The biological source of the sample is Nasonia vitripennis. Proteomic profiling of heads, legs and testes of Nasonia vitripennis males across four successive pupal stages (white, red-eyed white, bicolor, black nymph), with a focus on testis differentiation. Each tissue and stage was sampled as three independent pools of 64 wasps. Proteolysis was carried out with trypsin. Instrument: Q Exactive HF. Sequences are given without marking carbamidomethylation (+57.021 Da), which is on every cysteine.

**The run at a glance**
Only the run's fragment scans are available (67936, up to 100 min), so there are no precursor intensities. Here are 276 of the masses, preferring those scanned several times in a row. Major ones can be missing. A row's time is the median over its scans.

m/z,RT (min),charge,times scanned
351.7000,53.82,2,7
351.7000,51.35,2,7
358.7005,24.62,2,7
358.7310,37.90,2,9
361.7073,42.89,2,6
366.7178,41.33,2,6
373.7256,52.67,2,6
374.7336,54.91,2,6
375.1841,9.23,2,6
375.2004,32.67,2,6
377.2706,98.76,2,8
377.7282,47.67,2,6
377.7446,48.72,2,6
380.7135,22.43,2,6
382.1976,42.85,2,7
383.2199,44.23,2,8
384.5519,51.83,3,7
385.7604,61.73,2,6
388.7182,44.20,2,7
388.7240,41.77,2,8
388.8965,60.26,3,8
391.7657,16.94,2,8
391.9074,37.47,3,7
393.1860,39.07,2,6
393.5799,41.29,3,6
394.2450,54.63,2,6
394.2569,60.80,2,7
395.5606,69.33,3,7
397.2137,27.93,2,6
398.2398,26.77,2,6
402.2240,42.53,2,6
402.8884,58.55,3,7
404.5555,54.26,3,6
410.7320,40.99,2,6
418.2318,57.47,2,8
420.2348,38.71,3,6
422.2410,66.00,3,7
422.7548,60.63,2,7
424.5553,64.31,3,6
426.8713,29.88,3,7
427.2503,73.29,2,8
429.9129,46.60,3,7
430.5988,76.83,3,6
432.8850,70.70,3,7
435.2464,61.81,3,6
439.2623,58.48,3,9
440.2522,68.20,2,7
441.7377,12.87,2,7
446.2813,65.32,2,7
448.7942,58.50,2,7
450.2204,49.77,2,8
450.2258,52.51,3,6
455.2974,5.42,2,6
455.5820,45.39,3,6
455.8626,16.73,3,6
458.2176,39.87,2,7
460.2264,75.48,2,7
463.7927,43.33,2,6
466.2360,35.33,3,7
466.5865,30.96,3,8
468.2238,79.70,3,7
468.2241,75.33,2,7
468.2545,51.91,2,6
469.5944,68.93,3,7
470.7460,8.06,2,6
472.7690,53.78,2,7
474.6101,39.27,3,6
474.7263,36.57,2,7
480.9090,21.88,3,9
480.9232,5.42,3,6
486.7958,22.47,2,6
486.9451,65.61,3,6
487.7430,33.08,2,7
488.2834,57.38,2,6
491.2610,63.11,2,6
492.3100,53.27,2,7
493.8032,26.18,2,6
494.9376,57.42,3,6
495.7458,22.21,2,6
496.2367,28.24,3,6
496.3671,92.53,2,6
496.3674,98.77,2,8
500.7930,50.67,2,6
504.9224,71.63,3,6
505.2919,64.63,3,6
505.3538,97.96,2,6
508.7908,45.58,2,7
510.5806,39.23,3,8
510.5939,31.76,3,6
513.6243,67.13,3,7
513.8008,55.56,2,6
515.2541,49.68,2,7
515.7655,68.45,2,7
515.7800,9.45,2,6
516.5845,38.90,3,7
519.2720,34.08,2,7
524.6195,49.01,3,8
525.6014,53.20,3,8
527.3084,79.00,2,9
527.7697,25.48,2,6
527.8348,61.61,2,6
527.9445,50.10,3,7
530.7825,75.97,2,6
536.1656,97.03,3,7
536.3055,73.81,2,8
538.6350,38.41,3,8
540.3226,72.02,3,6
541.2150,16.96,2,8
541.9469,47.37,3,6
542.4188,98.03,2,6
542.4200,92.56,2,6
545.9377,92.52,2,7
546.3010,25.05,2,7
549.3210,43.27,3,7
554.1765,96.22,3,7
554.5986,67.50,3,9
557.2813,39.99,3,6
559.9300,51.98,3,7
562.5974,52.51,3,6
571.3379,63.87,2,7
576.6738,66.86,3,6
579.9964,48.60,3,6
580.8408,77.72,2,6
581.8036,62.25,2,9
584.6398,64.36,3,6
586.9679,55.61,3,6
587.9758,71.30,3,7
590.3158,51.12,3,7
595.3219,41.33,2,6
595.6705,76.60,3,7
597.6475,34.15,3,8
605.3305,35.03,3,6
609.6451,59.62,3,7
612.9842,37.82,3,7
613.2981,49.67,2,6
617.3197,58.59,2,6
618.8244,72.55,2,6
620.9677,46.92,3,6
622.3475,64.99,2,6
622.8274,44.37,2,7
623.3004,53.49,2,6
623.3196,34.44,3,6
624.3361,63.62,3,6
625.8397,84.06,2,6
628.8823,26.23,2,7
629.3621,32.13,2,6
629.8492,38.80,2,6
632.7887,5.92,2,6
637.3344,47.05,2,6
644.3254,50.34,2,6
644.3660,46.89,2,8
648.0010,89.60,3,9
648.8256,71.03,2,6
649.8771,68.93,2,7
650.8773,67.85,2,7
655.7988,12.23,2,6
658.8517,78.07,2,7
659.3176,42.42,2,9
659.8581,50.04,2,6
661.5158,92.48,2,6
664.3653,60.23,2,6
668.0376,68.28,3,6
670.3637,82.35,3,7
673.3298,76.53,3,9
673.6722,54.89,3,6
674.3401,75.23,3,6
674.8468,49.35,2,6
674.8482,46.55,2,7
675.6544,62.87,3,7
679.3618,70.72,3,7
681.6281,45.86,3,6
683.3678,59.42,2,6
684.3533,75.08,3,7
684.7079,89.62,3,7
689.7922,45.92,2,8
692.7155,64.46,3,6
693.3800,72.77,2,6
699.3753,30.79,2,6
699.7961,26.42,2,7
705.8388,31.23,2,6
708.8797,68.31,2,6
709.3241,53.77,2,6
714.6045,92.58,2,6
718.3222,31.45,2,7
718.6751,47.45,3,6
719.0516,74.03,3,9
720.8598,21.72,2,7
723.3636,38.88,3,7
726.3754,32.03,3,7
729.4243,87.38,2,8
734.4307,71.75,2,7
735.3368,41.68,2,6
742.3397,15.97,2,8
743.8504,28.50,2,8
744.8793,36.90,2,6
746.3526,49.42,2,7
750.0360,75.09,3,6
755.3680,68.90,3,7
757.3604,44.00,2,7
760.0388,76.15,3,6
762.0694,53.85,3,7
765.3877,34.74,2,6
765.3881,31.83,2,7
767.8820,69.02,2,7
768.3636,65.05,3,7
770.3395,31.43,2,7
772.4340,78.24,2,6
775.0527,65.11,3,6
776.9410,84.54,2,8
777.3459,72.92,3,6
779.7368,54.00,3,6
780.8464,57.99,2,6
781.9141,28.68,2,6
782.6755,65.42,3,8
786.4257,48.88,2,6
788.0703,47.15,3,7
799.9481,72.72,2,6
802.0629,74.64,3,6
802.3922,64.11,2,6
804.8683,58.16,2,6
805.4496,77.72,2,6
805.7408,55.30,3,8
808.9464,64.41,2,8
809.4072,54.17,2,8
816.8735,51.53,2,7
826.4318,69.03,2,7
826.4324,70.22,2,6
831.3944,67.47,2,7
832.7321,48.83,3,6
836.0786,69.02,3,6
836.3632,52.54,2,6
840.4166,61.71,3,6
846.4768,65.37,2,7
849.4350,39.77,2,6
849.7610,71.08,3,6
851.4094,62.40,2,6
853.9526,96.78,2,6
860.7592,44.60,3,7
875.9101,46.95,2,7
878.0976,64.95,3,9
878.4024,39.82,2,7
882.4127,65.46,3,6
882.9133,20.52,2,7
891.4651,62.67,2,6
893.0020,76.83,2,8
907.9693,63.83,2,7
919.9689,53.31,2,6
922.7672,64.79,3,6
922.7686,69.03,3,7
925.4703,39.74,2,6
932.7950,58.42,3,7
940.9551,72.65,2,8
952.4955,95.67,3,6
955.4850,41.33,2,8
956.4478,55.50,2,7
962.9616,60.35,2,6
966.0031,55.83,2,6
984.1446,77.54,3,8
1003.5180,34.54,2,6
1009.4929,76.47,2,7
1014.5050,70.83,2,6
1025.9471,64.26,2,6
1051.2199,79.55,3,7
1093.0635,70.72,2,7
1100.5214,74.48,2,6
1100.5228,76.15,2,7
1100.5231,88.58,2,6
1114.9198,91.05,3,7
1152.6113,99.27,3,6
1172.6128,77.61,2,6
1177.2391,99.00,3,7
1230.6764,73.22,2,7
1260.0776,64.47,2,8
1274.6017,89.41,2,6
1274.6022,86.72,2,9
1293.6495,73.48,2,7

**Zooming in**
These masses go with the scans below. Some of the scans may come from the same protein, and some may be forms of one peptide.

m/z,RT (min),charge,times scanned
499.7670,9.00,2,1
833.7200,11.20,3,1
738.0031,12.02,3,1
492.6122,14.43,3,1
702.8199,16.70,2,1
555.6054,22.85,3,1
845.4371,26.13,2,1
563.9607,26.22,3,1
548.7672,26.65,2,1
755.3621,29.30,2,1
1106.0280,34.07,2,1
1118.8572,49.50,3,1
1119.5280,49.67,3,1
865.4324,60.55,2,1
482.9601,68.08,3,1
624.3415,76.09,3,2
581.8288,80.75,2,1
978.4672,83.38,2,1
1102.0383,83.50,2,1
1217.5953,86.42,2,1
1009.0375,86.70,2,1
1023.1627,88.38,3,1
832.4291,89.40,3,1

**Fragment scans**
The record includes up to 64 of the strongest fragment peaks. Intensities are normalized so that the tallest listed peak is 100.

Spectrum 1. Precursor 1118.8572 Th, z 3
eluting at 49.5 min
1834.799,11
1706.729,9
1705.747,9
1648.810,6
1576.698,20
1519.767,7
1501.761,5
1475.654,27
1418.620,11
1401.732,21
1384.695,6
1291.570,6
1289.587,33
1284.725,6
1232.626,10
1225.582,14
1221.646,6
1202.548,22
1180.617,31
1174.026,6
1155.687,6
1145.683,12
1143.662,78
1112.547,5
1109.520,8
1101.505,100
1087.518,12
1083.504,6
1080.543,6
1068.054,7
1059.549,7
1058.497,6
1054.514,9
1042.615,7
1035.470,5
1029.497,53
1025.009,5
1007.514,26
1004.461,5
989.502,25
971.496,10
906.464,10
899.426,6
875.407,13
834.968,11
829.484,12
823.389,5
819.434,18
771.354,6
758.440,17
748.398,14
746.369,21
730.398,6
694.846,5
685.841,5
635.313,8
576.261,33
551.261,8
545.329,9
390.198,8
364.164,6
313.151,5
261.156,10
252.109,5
Ion assignments: y3 (261.156), int PQS (313.151), int PHE (364.164), y4 (390.198), y11++ (551.261), y6 (576.261), b6 (635.313), b14-H2O++ (694.846), b7-H2O (730.398), y8 (746.369), b7 (748.398), b8 (819.434), y9 (875.407), b9 (906.464), b10-H2O (989.502), y10 (1004.461), b10 (1007.514), y11-H2O (1083.504), y11 (1101.505), y23++ (1174.026), y12 (1202.548), b12 (1232.626), y13 (1289.587), y14 (1418.620), y15 (1475.654), b15-H2O (1501.761), b15 (1519.767), y16 (1576.698), b16 (1648.810), y17 (1705.747), y18 (1834.799)
Rank 1: LAPHESIASTPQSSIEETGESTPEEGIGEEGGK via the M+1 peak (0.99)
Source protein: Ryanodine receptor (A0A7M7T6K6)

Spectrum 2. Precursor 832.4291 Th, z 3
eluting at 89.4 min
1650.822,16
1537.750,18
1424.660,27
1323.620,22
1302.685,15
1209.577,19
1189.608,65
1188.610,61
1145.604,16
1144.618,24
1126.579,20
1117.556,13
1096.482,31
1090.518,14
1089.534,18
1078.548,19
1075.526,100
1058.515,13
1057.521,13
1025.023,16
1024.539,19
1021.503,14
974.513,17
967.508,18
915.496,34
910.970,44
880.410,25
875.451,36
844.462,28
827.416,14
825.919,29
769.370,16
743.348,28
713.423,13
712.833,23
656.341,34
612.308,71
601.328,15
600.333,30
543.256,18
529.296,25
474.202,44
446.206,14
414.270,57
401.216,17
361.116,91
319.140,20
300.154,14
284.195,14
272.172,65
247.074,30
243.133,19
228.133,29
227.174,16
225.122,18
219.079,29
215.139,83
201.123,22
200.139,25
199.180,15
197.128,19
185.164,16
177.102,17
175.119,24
Ion assignments: y1 (175.119), int LL-CO (199.180), int NL-CO (200.139), int LS (201.123), a2 (215.139), b2-H2O (225.122), int LL (227.174), int NL (228.133), b2 (243.133), y2 (272.172), int LAV (284.195), b3 (300.154), int GFN (319.140), y3 (401.216), b5-H2O (543.256), y5 (612.308), b6-H2O (656.341), y12++ (712.833), y6 (743.348), y13++ (769.370), y14++ (825.919), b8-NH3 (827.416), b8 (844.462), y15++ (875.451), y7 (880.410), y16++ (910.970), y17++ (967.508), y18++ (1024.539), y19-NH3++ (1089.534), y9 (1096.482), y20-H2O++ (1117.556), y20++ (1126.579), y10 (1209.577), y11 (1323.620), y12 (1424.660), y13 (1537.750), y14 (1650.822)
Rank 1: EIGFNLAVLLTNLSEHMPNEPR via the M+1 peak (0.99)
Source protein: Ryanodine receptor (A0A7M7T6K6)

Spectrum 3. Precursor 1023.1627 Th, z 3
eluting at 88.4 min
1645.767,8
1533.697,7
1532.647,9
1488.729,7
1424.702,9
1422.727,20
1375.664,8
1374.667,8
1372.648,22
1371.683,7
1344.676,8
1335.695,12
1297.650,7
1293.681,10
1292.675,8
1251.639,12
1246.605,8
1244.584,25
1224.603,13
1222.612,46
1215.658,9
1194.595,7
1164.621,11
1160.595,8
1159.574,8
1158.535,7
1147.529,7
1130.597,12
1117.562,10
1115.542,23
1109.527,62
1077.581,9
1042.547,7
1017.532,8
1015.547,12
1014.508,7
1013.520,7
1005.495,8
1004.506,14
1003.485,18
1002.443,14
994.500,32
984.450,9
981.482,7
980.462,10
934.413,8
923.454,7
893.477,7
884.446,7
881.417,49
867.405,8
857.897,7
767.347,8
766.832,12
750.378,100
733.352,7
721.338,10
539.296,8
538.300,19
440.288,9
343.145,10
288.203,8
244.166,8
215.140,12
Ion assignments: b2 (215.140), y4 (538.300), y6-NH3 (733.352), y6 (750.378), b13++ (766.832), b15-H2O++ (857.897), y7 (881.417), b16++ (923.454), b9-H2O (984.450), y8 (994.500), b9 (1002.443), y9 (1109.527), b10 (1115.542), b20++ (1159.574), y10 (1222.612), b11 (1244.584), y11 (1335.695), b12 (1372.648), y12 (1422.727), b13 (1532.647), b14 (1645.767)
Rank 1: TIDEFTHSALEQCLSLLDLMPDTVYR (0.99)
Source protein: E3 ubiquitin-protein ligase TRIP12 (A0A7M7QLQ5)

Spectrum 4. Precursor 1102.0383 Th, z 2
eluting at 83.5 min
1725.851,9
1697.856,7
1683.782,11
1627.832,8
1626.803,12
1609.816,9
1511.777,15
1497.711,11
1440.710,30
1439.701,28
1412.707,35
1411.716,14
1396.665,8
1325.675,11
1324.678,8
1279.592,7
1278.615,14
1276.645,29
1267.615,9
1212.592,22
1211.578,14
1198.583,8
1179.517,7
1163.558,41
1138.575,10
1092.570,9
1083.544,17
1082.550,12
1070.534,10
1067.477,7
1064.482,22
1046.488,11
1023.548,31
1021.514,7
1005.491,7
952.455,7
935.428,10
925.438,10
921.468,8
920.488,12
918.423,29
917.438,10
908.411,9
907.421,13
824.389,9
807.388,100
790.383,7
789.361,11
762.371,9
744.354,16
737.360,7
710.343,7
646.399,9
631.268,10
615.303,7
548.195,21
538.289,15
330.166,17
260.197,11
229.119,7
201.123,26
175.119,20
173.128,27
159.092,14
Ion assignments: a2 (173.128), b2 (201.123), int VE (229.119), y2 (260.197), b3 (330.166), y4 (538.289), int PGDYD (548.195), b6-H2O (631.268), y6 (710.343), b7-H2O (744.354), b7 (762.371), y7 (807.388), b8-H2O (907.421), y8-H2O (917.438), y8-NH3 (918.423), b8 (925.438), y9-H2O (1046.488), y9 (1064.482), y10 (1163.558), y11 (1276.645), y12 (1439.701), y12 M+1 (1440.710), y14 (1609.816)
Rank 1: TVEFDGLYIVEQPGDYDLK via the M+2 peak (0.99)
Source protein: Ryanodine receptor (A0A7M7T6K6)

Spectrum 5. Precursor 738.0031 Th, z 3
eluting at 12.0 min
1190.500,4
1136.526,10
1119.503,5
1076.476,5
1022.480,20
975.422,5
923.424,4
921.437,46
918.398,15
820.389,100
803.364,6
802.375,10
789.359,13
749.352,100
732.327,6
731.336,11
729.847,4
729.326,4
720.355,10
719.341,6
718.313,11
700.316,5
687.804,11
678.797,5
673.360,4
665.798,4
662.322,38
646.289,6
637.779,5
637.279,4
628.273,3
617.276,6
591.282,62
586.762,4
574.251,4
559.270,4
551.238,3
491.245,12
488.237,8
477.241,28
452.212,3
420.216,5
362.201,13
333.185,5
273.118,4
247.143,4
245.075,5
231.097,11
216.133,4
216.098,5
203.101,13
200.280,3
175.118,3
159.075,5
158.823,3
Ion assignments: int GT (159.075), y1 (175.118), a2 (203.101), int TN (216.098), b2 (231.097), int GTN (273.118), y3 (333.185), y4 (420.216), y10-H2O++ (452.212), y5 (477.241), b4 (488.237), y6-NH3 (574.251), b11-H2O++ (586.762), y6 (591.282), b5 (617.276), b12-H2O++ (637.279), b12-NH3++ (637.779), b12++ (646.289), y7 (662.322), b13-H2O++ (687.804), b6-H2O (700.316), b6 (718.313), y8-H2O (731.336), b14++ (732.327), y8 (749.352), b7 (789.359), y9-H2O (802.375), y9-NH3 (803.364), y9 (820.389), b8 (918.398), y10 (921.437), b9 (975.422), y11 (1022.480), b10 (1076.476), y12-NH3 (1119.503), y12 (1136.526), b11 (1190.500)
Rank 1: TEKEETAEGTNTTASANGSASR (0.99)
Source protein: E3 ubiquitin-protein ligase TRIP12 (A0A7M7QLQ5)

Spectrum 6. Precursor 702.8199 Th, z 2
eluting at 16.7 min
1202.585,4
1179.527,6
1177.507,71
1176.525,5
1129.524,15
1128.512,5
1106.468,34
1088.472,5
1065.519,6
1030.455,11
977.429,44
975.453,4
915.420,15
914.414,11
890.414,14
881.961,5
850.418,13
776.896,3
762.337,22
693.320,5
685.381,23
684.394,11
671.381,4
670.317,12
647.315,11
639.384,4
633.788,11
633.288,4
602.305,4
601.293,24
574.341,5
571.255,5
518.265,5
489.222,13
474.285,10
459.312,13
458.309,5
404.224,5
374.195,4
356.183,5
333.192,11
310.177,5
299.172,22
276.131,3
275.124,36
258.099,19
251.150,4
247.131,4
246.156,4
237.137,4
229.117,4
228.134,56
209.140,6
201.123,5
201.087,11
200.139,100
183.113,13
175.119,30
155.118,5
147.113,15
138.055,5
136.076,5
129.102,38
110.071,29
Ion assignments: y1 (175.119), a2 (200.139), int AE (201.087), b2 (228.134), b3 (299.172), y3 (333.192), y4 (404.224), y9++ (489.222), y5 (518.265), y6 (647.315), y7 (762.337), y9 (977.429), y10-H2O (1088.472), y10 (1106.468), y11 (1177.507)
Rank 1: NIAESQDENAGTR (0.99)
Source protein: E3 ubiquitin-protein ligase TRIP12 (A0A7M7QLQ5)

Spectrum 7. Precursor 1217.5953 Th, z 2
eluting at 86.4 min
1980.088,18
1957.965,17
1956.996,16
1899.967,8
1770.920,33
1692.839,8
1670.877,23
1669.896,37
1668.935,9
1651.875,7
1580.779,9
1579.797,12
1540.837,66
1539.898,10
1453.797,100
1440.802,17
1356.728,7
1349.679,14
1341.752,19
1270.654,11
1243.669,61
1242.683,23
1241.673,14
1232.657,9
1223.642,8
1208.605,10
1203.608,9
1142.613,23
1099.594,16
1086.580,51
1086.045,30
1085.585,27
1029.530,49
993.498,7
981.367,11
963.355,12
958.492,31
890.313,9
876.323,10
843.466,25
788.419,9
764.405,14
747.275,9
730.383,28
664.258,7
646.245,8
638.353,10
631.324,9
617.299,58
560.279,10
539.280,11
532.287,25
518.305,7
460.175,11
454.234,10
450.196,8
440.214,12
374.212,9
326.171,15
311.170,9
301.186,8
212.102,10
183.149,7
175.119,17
Ion assignments: y1 (175.119), y3 (374.212), b5-H2O (460.175), y5 (560.279), y6 (617.299), b7-H2O (646.245), b7 (664.258), y7 (730.383), y8 (843.466), b9-H2O (876.323), y9 (958.492), b10-H2O (963.355), b10 (981.367), y10 (1029.530), y11 (1142.613), y12 (1243.669), y13 (1356.728), y14 (1453.797), y15 (1540.837), y16-H2O (1651.875), y16 (1669.896), y17 (1770.920), y18 (1899.967), y19 (1956.996)
Rank 1: SADGFGETESPITLADLLGGEQAR (0.99)
Source protein: Ryanodine receptor (A0A7M7T6K6)

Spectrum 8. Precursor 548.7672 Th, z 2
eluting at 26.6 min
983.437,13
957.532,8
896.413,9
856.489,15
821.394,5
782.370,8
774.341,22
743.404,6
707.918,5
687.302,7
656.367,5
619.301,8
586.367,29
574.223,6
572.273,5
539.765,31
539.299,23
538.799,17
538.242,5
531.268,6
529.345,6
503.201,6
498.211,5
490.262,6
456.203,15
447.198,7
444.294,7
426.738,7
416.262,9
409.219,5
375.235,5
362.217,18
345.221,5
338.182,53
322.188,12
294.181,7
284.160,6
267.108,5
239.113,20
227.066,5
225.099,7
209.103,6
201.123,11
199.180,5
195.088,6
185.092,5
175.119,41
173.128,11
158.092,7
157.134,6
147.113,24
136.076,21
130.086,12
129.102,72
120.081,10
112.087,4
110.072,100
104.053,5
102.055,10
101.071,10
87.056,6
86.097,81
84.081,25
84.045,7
Ion assignments: imm(L/I) (86.097), imm(H) (110.072), imm(R-NH3) (112.087), imm(F) (120.081), imm(Y) (136.076), a2 (157.134), y1-NH3 (158.092), y1 (175.119), int AH (209.103), int HS (225.099), b3 (322.188), y2 (338.182), b4 (409.219), y7-H2O++ (447.198), y7++ (456.203), y5 (687.302), y6 (774.341)
Rank 1: LAHSFSDYR via the M+1 peak (0.85) or ISNYEDTVR (0.05)
Another sequence also explains some of the peaks.
Source protein: E3 ubiquitin-protein ligase TRIP12 (A0A7M7QLQ5)

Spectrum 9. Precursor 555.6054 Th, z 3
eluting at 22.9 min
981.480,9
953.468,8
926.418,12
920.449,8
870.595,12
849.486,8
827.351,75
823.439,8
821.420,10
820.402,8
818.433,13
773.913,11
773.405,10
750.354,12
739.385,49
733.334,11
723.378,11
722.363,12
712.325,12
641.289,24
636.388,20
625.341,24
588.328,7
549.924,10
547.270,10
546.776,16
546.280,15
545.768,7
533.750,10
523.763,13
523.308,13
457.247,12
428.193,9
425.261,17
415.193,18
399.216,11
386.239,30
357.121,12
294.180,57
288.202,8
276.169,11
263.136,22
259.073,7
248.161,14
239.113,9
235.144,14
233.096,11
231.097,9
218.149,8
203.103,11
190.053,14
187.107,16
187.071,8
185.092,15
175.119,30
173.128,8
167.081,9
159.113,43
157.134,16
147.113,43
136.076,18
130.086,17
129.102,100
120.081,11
Ion assignments: y1 (175.119), y2 (288.202), b3 (415.193), y3 (425.261), parent-NH3+++ (549.924), y5 (625.341), b5 (641.289), b6 (712.325), y6-NH3 (722.363), y6 (739.385), y7-NH3 (821.420), b7 (827.351), b8 (926.418)
Rank 1: REEPEADVNAEHLR (0.99)
Source protein: E3 ubiquitin-protein ligase TRIP12 (A0A7M7QLQ5)

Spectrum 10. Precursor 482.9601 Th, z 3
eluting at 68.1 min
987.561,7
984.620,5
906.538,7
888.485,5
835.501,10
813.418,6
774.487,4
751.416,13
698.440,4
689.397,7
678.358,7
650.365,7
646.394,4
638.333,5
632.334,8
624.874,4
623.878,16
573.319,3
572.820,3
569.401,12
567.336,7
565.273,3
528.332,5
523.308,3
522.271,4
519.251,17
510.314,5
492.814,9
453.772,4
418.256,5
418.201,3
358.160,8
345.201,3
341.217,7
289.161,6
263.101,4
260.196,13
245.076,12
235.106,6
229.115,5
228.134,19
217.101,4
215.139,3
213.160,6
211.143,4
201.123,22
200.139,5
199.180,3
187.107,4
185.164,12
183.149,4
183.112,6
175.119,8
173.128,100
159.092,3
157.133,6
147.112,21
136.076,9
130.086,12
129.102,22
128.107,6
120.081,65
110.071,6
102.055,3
Ion assignments: imm(E) (102.055), imm(H) (110.071), y1-H2O (129.102), y1-NH3 (130.086), y1 (147.112), a2 (173.128), b2-H2O (183.112), int PL-CO (183.149), int LV-CO (185.164), int LN-CO (200.139), b2 (201.123), int PL (211.143), int LV (213.160), int LN (228.134), y2 (260.196), int ILN (341.217), y7++ (418.256), y8++ (453.772), y9++ (510.314), y10++ (567.336), y5 (569.401), y11++ (623.878), y6 (698.440), y7 (835.501), y8 (906.538)
Rank 1: SILNLAHEPLVLK (0.99)
Source protein: E3 ubiquitin-protein ligase TRIP12 (A0A7M7QLQ5)

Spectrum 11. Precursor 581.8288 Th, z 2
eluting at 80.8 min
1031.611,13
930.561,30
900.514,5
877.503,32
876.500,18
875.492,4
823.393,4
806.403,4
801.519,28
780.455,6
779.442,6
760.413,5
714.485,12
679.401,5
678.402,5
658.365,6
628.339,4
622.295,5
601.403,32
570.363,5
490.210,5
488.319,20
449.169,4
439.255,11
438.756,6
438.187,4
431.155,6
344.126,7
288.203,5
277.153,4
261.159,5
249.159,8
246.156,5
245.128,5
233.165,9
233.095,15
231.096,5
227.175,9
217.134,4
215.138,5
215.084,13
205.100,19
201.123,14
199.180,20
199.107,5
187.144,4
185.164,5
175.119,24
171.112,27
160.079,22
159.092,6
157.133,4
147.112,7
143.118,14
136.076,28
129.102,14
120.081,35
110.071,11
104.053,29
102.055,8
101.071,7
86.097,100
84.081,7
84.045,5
Ion assignments: imm(E-H2O) (84.045), imm(L/I) (86.097), imm(E) (102.055), imm(M) (104.053), y1 (175.119), int IL-CO (199.180), int SI (201.123), a2 (205.100), b2-H2O (215.084), int IL (227.175), int TE (231.096), b2 (233.095), y2 (288.203), b3-H2O (344.126), b4-H2O (431.155), b4 (449.169), y4 (488.319), y5 (601.403), y6 (714.485), y7 (801.519), y8 (930.561), y9 (1031.611)
Rank 1: MTESILSILR (0.99)
Source protein: E3 ubiquitin-protein ligase TRIP12 (A0A7M7QLQ5)

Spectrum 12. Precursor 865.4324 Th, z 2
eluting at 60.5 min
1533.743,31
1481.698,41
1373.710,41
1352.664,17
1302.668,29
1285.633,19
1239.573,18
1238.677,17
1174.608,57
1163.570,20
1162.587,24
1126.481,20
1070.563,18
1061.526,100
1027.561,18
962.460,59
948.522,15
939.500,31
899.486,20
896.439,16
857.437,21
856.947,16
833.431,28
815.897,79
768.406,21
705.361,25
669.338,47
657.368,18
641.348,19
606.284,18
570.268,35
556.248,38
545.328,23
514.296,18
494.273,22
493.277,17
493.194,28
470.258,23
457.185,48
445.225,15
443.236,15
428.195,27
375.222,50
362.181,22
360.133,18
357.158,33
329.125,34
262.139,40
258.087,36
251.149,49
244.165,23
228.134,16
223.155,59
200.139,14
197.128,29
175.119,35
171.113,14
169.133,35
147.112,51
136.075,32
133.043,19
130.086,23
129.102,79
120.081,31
Ion assignments: y1-H2O (129.102), y1-NH3 (130.086), imm(C(cam)) (133.043), y1 (147.112), a2 (169.133), int GI (171.113), b2 (197.128), y2 (262.139), int PCA (329.125), b3 (357.158), int CAQ (360.133), y3 (375.222), b4 (428.195), int PCAQ (457.185), int QIVE (470.258), y5 (545.328), b5 (556.248), int PCAQI (570.268), b6 (669.338), y6 (705.361), b7 (768.406), y14++ (815.897), y8 (962.460), y9 (1061.526), y10 (1174.608), y11-NH3 (1285.633), y11 (1302.668), y12 (1373.710), y13 (1533.743)
Rank 1: VPCAQIVEQCGILDK (0.99)
Source protein: E3 ubiquitin-protein ligase TRIP12 (A0A7M7QLQ5)

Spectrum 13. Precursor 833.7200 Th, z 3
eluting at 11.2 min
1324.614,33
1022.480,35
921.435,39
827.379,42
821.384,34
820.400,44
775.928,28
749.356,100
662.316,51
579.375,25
Ion assignments: y7 (662.316), y8 (749.356), y9 (820.400), parent-NH3+++ (827.379), y10 (921.435), y11 (1022.480)
Rank 1: ERTEKEETAEGTNTTASANGSASR via the M+2 peak (0.55) or something else (0.45)
Source protein: E3 ubiquitin-protein ligase TRIP12 (A0A7M7QLQ5), if the peptide is right

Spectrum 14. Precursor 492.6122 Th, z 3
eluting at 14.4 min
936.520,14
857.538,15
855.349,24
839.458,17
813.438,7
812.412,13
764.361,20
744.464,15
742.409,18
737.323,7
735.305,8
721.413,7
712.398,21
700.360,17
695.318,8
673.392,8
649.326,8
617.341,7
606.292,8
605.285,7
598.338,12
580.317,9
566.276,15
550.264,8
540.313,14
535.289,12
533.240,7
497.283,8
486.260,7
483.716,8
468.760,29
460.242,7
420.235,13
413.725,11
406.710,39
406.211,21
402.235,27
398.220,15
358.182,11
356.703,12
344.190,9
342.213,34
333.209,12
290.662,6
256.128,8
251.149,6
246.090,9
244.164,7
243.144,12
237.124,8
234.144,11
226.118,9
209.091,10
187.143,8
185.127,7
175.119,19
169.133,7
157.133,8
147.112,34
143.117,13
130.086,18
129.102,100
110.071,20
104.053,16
Ion assignments: y1-H2O (129.102), y1-NH3 (130.086), y1 (147.112), b2-NH3 (226.118), y2 (234.144), b2 (243.144), int PAS (256.128), b3 (344.190), y4 (402.235), y8++ (420.235), y9-NH3++ (460.242), y9++ (468.760), int PPPKD (535.289), b5 (540.313), y12++ (617.341), y7 (742.409), y8 (839.458), y9 (936.520)
Rank 1: NKTPVPPPKDPASK (0.99)
Source protein: E3 ubiquitin-protein ligase TRIP12 (A0A7M7QLQ5)

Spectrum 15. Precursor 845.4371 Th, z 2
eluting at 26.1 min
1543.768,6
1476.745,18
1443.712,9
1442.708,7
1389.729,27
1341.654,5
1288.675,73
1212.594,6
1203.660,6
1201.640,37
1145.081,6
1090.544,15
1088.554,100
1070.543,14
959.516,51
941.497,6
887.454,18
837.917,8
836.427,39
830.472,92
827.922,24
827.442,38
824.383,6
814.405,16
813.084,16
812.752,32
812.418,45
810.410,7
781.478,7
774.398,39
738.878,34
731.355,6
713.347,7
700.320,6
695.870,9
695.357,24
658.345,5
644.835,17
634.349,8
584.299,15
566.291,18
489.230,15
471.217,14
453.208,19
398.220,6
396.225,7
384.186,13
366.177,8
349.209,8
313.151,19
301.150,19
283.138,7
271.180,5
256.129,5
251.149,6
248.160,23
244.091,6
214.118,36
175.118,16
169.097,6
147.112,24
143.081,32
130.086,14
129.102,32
Ion assignments: y1-H2O (129.102), y1-NH3 (130.086), b2 (143.081), y1 (147.112), b3 (214.118), y2 (248.160), b4-H2O (283.138), b4 (301.150), y3 (349.209), b5-H2O (384.186), b6-H2O (471.217), b6 (489.230), b7-H2O (584.299), y5 (634.349), y11++ (644.835), y12++ (695.357), b8-H2O (713.347), b8 (731.355), y13++ (738.878), y14++ (774.398), y7 (830.472), parent-H2O++ (836.427), y8-H2O (941.497), y8 (959.516), y9-H2O (1070.543), y9 (1088.554), y10 (1201.640), y11 (1288.675), b13 (1341.654), y12 (1389.729), b14 (1442.708), b14 M+1 (1443.712), y13 (1476.745), b15 (1543.768)
Rank 1: AAASTSIEEPVRETTK (0.99)
Source protein: E3 ubiquitin-protein ligase TRIP12 (A0A7M7QLQ5)

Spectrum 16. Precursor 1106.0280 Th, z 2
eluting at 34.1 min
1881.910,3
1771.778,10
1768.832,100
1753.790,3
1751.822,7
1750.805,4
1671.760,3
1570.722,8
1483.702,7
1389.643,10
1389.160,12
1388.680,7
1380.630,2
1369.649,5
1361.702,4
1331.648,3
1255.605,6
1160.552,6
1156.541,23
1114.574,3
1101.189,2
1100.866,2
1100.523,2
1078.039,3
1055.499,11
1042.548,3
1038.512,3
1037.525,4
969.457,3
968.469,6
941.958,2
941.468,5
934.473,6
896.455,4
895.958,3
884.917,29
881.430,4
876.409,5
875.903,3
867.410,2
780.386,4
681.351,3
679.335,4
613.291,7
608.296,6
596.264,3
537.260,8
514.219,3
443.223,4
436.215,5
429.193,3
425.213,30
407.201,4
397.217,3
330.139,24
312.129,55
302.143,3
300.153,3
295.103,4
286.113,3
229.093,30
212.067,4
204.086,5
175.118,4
Ion assignments: y1 (175.118), b2-NH3 (212.067), b2 (229.093), a3 (302.143), b3-H2O (312.129), b3 (330.139), b4-H2O (425.213), y4 (436.215), b4 (443.223), y5 (537.260), y6 (608.296), int PTSNNV (613.291), y7 (679.335), y8 (780.386), y18-H2O++ (875.903), y18-NH3++ (876.409), y9 (881.430), y18++ (884.917), y19++ (941.468), y10 (968.469), b10 (1055.499), b11 (1156.541), y13 (1255.605), y14 (1369.649), y15 (1483.702), y16 (1570.722), y17 (1671.760), y18-H2O (1750.805), y18-NH3 (1751.822), y18 (1768.832), y19 (1881.910)
Rank 1: NNTIPTSNNVTSSTTAATSSSR (0.99)
Source protein: E3 ubiquitin-protein ligase TRIP12 (A0A7M7QLQ5)

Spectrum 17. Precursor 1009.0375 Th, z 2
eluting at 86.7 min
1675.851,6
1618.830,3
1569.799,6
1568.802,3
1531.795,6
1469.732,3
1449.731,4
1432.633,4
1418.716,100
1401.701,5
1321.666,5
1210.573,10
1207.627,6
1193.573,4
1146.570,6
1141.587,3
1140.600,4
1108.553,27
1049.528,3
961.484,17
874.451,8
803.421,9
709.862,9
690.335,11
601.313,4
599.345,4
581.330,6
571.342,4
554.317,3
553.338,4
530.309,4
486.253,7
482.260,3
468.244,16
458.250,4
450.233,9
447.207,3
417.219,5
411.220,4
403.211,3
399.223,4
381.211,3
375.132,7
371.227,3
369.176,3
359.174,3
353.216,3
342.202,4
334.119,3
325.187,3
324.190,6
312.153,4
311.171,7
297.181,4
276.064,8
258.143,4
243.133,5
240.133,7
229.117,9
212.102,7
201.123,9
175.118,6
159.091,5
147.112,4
Ion assignments: y1 (175.118), a2 (201.123), int PN (212.102), b2 (229.117), int LGS-H2O (240.133), int LGS (258.143), int PNV (311.171), b3-H2O (324.190), int LPN (325.187), b3 (342.202), a4 (371.227), b4-H2O (381.211), b4 (399.223), y3 (417.219), b5-H2O (468.244), b5 (486.253), y4 (530.309), b6-H2O (581.330), y5 (690.335), y12++ (709.862), y6 (803.421), y7 (874.451), y8 (961.484), y9 (1108.553), y10 (1207.627), y11 (1321.666), y12-NH3 (1401.701), y12 (1418.716), b14-H2O (1469.732), y13 (1531.795), y14 (1618.830), y15 (1675.851)
Rank 1: EVLGSLPNVFSALCLNQR (0.90)
Source protein: E3 ubiquitin-protein ligase TRIP12 (A0A7M7QLQ5)

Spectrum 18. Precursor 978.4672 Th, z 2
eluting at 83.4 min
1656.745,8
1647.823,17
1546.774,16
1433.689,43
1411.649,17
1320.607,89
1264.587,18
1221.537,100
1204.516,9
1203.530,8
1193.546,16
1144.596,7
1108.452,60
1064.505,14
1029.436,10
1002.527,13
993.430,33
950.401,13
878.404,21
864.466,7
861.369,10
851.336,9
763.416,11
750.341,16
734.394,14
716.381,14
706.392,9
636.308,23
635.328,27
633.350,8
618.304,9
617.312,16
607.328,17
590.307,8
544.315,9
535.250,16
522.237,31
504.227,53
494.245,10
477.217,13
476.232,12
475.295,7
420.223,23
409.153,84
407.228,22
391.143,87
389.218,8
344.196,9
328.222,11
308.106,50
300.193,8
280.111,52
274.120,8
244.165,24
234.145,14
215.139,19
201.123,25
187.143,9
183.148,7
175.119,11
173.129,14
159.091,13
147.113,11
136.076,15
Ion assignments: y1 (147.113), imm(W) (159.091), int TL-CO (187.143), int TL (215.139), y2 (234.145), int WS (274.120), a2 (280.111), b2 (308.106), int TLL (328.222), b3-H2O (391.143), b3 (409.153), y3 (420.223), a4 (494.245), b4-H2O (504.227), b4 (522.237), y4 (535.250), a5 (607.328), b5-H2O (617.312), b5 (635.328), b6-H2O (716.381), b6 (734.394), y6 (750.341), y7-NH3 (861.369), y7 (878.404), y8 (993.430), y9 (1108.452), y10-H2O (1203.530), y10-NH3 (1204.516), y10 (1221.537), y11 (1320.607), y12 (1433.689), y13 (1546.774), y14 (1647.823)
Rank 1: CFTLLVIDDQNTDWSK via the M+1 peak (0.90)
Likely co-fragmented peptide: SLVSSAFAEADDGWIYPK [z=2] - b2 (201.123), y2 (244.165), b3 (300.193), y3 (407.228), y5 (706.392), y6 (763.416), y9 (1064.505), y10 (1193.546), y11 (1264.587), y12 (1411.649), y15 (1656.745)

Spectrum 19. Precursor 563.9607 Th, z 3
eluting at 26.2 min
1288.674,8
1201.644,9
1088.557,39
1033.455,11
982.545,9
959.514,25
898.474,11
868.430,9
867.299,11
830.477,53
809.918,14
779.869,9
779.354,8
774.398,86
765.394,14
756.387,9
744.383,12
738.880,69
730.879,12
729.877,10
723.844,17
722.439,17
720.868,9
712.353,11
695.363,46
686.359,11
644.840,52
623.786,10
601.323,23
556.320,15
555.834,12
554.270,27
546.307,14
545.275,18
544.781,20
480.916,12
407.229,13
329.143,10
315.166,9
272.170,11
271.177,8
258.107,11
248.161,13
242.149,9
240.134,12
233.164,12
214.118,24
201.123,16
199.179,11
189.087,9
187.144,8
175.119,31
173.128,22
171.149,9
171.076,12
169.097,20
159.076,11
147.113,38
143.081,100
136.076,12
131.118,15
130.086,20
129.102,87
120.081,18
Same neutral mass as scan 15, at another charge and at about the same time. The peaks in common include scan 15's y8, y9, y10, y11, y11++, y12++, y13++ and y14++.
Ion assignments: y1-H2O (129.102), y1-NH3 (130.086), b2 (143.081), y1 (147.113), int AS (159.076), int ST-H2O (171.076), int SI-CO (173.128), int ST (189.087), int SI (201.123), b3 (214.118), y2 (248.161), y7-NH3++ (407.229), y9++ (544.781), y10++ (601.323), y11++ (644.840), y12-H2O++ (686.359), y12++ (695.363), y13-H2O++ (729.877), y13++ (738.880), y14-H2O++ (765.394), y14++ (774.398), y15++ (809.918), y7 (830.477), y8 (959.514), y9 (1088.557), y10 (1201.644), y11 (1288.674)
Rank 1: AAASTSIEEPVRETTK (0.99)
Source protein: E3 ubiquitin-protein ligase TRIP12 (A0A7M7QLQ5)

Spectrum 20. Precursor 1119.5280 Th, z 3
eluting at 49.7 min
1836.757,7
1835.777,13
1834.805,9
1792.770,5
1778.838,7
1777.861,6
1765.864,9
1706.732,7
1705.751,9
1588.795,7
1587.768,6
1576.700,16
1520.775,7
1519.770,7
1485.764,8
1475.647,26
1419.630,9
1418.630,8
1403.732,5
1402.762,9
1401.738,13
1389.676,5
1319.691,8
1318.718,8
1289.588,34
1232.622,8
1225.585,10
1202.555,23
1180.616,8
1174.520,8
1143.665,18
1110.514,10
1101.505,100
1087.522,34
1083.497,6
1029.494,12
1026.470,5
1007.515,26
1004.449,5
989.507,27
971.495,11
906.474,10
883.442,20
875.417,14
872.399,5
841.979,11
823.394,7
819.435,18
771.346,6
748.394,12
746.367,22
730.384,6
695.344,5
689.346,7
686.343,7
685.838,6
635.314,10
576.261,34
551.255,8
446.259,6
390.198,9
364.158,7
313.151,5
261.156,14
Ion assignments: y3 (261.156), int PQS (313.151), int PHE (364.158), y4 (390.198), y11++ (551.255), y6 (576.261), b6 (635.314), y7 (689.346), b14-NH3++ (695.344), b7-H2O (730.384), y8 (746.367), b7 (748.394), b8 (819.435), y9 (875.417), b9 (906.474), b10-H2O (989.507), y10 (1004.449), b10 (1007.515), y11-H2O (1083.497), y11 (1101.505), y12 (1202.555), b12 (1232.622), y13 (1289.588), y14 (1418.630), y14 M+1 (1419.630), y15 (1475.647), b15 (1519.770), b15 M+1 (1520.775), y16 (1576.700), y17 (1705.751), b17 (1777.861), y18 (1834.805)
Rank 1: LAPHESIASTPQSSIEETGESTPEEGIGEEGGK via the M+3 peak (0.98)
Source protein: Ryanodine receptor (A0A7M7T6K6)

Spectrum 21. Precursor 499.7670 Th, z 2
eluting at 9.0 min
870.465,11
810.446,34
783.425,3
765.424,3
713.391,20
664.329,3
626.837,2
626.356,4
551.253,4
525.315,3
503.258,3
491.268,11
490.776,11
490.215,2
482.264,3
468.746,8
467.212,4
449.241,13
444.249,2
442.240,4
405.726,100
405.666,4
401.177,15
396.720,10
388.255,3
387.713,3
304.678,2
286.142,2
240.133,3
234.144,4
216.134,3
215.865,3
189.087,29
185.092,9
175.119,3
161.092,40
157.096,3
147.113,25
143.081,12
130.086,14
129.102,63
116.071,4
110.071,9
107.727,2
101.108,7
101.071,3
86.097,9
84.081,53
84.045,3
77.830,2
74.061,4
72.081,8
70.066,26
Ion assignments: imm(P) (70.066), a1 (74.061), imm(Q-NH3) (84.045), imm(K-NH3) (84.081), imm(L/I) (86.097), imm(Q) (101.071), imm(K) (101.108), imm(H) (110.071), y1-H2O (129.102), y1-NH3 (130.086), y1 (147.113), int SP-CO (157.096), a2 (161.092), int SP (185.092), b2 (189.087), b3 (286.142), y5-H2O++ (304.678), y3 (388.255), y7-H2O++ (396.720), y7++ (405.726), y8++ (449.241), y4 (525.315), int PSTHQ (551.253), y5 (626.356), y6 (713.391), y7 (810.446)
Rank 1: TSPSTHQLK (0.99)
Source protein: E3 ubiquitin-protein ligase TRIP12 (A0A7M7QLQ5)

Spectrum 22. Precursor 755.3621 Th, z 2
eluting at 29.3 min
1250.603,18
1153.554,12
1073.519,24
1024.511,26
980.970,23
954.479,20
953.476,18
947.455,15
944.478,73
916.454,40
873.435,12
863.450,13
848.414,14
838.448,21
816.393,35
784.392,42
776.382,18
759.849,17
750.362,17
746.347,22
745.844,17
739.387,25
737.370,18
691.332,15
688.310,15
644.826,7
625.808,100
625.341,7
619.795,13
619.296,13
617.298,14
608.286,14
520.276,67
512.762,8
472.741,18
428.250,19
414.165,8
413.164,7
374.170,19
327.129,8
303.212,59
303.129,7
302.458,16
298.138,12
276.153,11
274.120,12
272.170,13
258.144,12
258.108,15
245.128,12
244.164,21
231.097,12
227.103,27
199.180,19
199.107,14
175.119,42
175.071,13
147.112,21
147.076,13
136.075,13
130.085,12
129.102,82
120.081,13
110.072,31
Ion assignments: imm(H) (110.072), y1 (175.119), a2 (231.097), int PEA (298.138), int PEAD (413.164), y9++ (512.762), y11-NH3++ (617.298), y5 (625.341), y11++ (625.808), y6 (739.387), parent-H2O++ (745.844), parent-NH3++ (746.347), y7 (838.448), y8 (953.476), y8 M+1 (954.479), y9 (1024.511), y10 (1153.554), y11 (1250.603)
Rank 1: EEPEADVNAEHLR via the M+1 peak (0.90)
Source protein: E3 ubiquitin-protein ligase TRIP12 (A0A7M7QLQ5)

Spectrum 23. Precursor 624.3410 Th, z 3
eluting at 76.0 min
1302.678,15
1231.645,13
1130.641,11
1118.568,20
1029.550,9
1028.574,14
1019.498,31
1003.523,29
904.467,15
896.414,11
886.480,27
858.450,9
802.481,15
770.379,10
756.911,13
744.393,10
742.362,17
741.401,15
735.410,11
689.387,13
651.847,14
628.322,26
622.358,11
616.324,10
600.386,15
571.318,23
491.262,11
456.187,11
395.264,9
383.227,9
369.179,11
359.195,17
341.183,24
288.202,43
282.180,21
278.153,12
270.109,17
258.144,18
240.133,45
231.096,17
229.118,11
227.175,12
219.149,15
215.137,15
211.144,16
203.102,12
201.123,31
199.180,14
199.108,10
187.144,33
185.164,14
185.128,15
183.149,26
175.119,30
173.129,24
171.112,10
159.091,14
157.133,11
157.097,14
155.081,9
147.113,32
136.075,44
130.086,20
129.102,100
Ion assignments: y1-H2O (129.102), y1-NH3 (130.086), imm(Y) (136.075), y1 (147.113), b2-H2O (240.133), b2 (258.144), y2 (278.153), int PIA (282.180), b3-H2O (341.183), b3 (359.195), int TPIA (383.227), int PIAL (395.264), y4 (491.262), y10++ (616.324), b11++ (622.358), y5 (628.322), y11++ (651.847), y6 (741.401), y13++ (756.911), y7 (904.467), y8 (1019.498), y9 (1118.568), y10 (1231.645), y11 (1302.678)
Rank 1: EKTPIALVDYIHNVMK (0.99)
Source protein: E3 ubiquitin-protein ligase TRIP12 (A0A7M7QLQ5)

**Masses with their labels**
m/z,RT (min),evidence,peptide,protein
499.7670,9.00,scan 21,TSPSTHQLK,E3 ubiquitin-protein ligase TRIP12 (A0A7M7QLQ5)
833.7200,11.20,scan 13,ERTEKEETAEGTNTTASANGSASR via the M+2 peak (uncertain),"E3 ubiquitin-protein ligase TRIP12 (A0A7M7QLQ5), if the peptide is right"
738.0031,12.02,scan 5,TEKEETAEGTNTTASANGSASR,E3 ubiquitin-protein ligase TRIP12 (A0A7M7QLQ5)
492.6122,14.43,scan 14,NKTPVPPPKDPASK,E3 ubiquitin-protein ligase TRIP12 (A0A7M7QLQ5)
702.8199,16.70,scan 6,NIAESQDENAGTR,E3 ubiquitin-protein ligase TRIP12 (A0A7M7QLQ5)
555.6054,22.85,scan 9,REEPEADVNAEHLR,E3 ubiquitin-protein ligase TRIP12 (A0A7M7QLQ5)
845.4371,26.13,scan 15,AAASTSIEEPVRETTK,E3 ubiquitin-protein ligase TRIP12 (A0A7M7QLQ5)
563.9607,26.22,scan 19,AAASTSIEEPVRETTK,E3 ubiquitin-protein ligase TRIP12 (A0A7M7QLQ5)
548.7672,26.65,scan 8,LAHSFSDYR via the M+1 peak,E3 ubiquitin-protein ligase TRIP12 (A0A7M7QLQ5)
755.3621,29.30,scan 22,EEPEADVNAEHLR via the M+1 peak,E3 ubiquitin-protein ligase TRIP12 (A0A7M7QLQ5)
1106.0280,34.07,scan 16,NNTIPTSNNVTSSTTAATSSSR,E3 ubiquitin-protein ligase TRIP12 (A0A7M7QLQ5)
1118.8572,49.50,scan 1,LAPHESIASTPQSSIEETGESTPEEGIGEEGGK via the M+1 peak,Ryanodine receptor (A0A7M7T6K6)
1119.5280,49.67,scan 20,LAPHESIASTPQSSIEETGESTPEEGIGEEGGK via the M+3 peak,Ryanodine receptor (A0A7M7T6K6)
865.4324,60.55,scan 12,VPCAQIVEQCGILDK,E3 ubiquitin-protein ligase TRIP12 (A0A7M7QLQ5)
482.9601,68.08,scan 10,SILNLAHEPLVLK,E3 ubiquitin-protein ligase TRIP12 (A0A7M7QLQ5)
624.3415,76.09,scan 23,EKTPIALVDYIHNVMK,E3 ubiquitin-protein ligase TRIP12 (A0A7M7QLQ5)
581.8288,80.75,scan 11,MTESILSILR,E3 ubiquitin-protein ligase TRIP12 (A0A7M7QLQ5)
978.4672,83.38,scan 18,CFTLLVIDDQNTDWSK via the M+1 peak,-
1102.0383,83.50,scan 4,TVEFDGLYIVEQPGDYDLK via the M+2 peak,Ryanodine receptor (A0A7M7T6K6)
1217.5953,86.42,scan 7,SADGFGETESPITLADLLGGEQAR,Ryanodine receptor (A0A7M7T6K6)
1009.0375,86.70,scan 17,EVLGSLPNVFSALCLNQR,E3 ubiquitin-protein ligase TRIP12 (A0A7M7QLQ5)
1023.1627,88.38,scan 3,TIDEFTHSALEQCLSLLDLMPDTVYR,E3 ubiquitin-protein ligase TRIP12 (A0A7M7QLQ5)
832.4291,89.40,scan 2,EIGFNLAVLLTNLSEHMPNEPR via the M+1 peak,Ryanodine receptor (A0A7M7T6K6)

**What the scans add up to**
- Scans 1, 2, 4, 7 and 20: 4 peptides of Ryanodine receptor (A0A7M7T6K6). These scans cover residues 4311-4332, 4580-4636 and 4821-4839 of its 5176 residues.
- Scans 3, 5, 6, 8, 9, 10, 11, 12, 14, 15, 16, 17, 19, 21, 22 and 23: 15 peptides of E3 ubiquitin-protein ligase TRIP12 (A0A7M7QLQ5). These scans cover residues 273-281, 666-683, 848-863, 918-930, 1135-1143, 1365-1374, 1387-1408, 1416-1429, 1508-1549, 1586-1598, 1628-1642, 1659-1672 and 2045-2066 of its 4366 residues. Scan 13 may belong here too.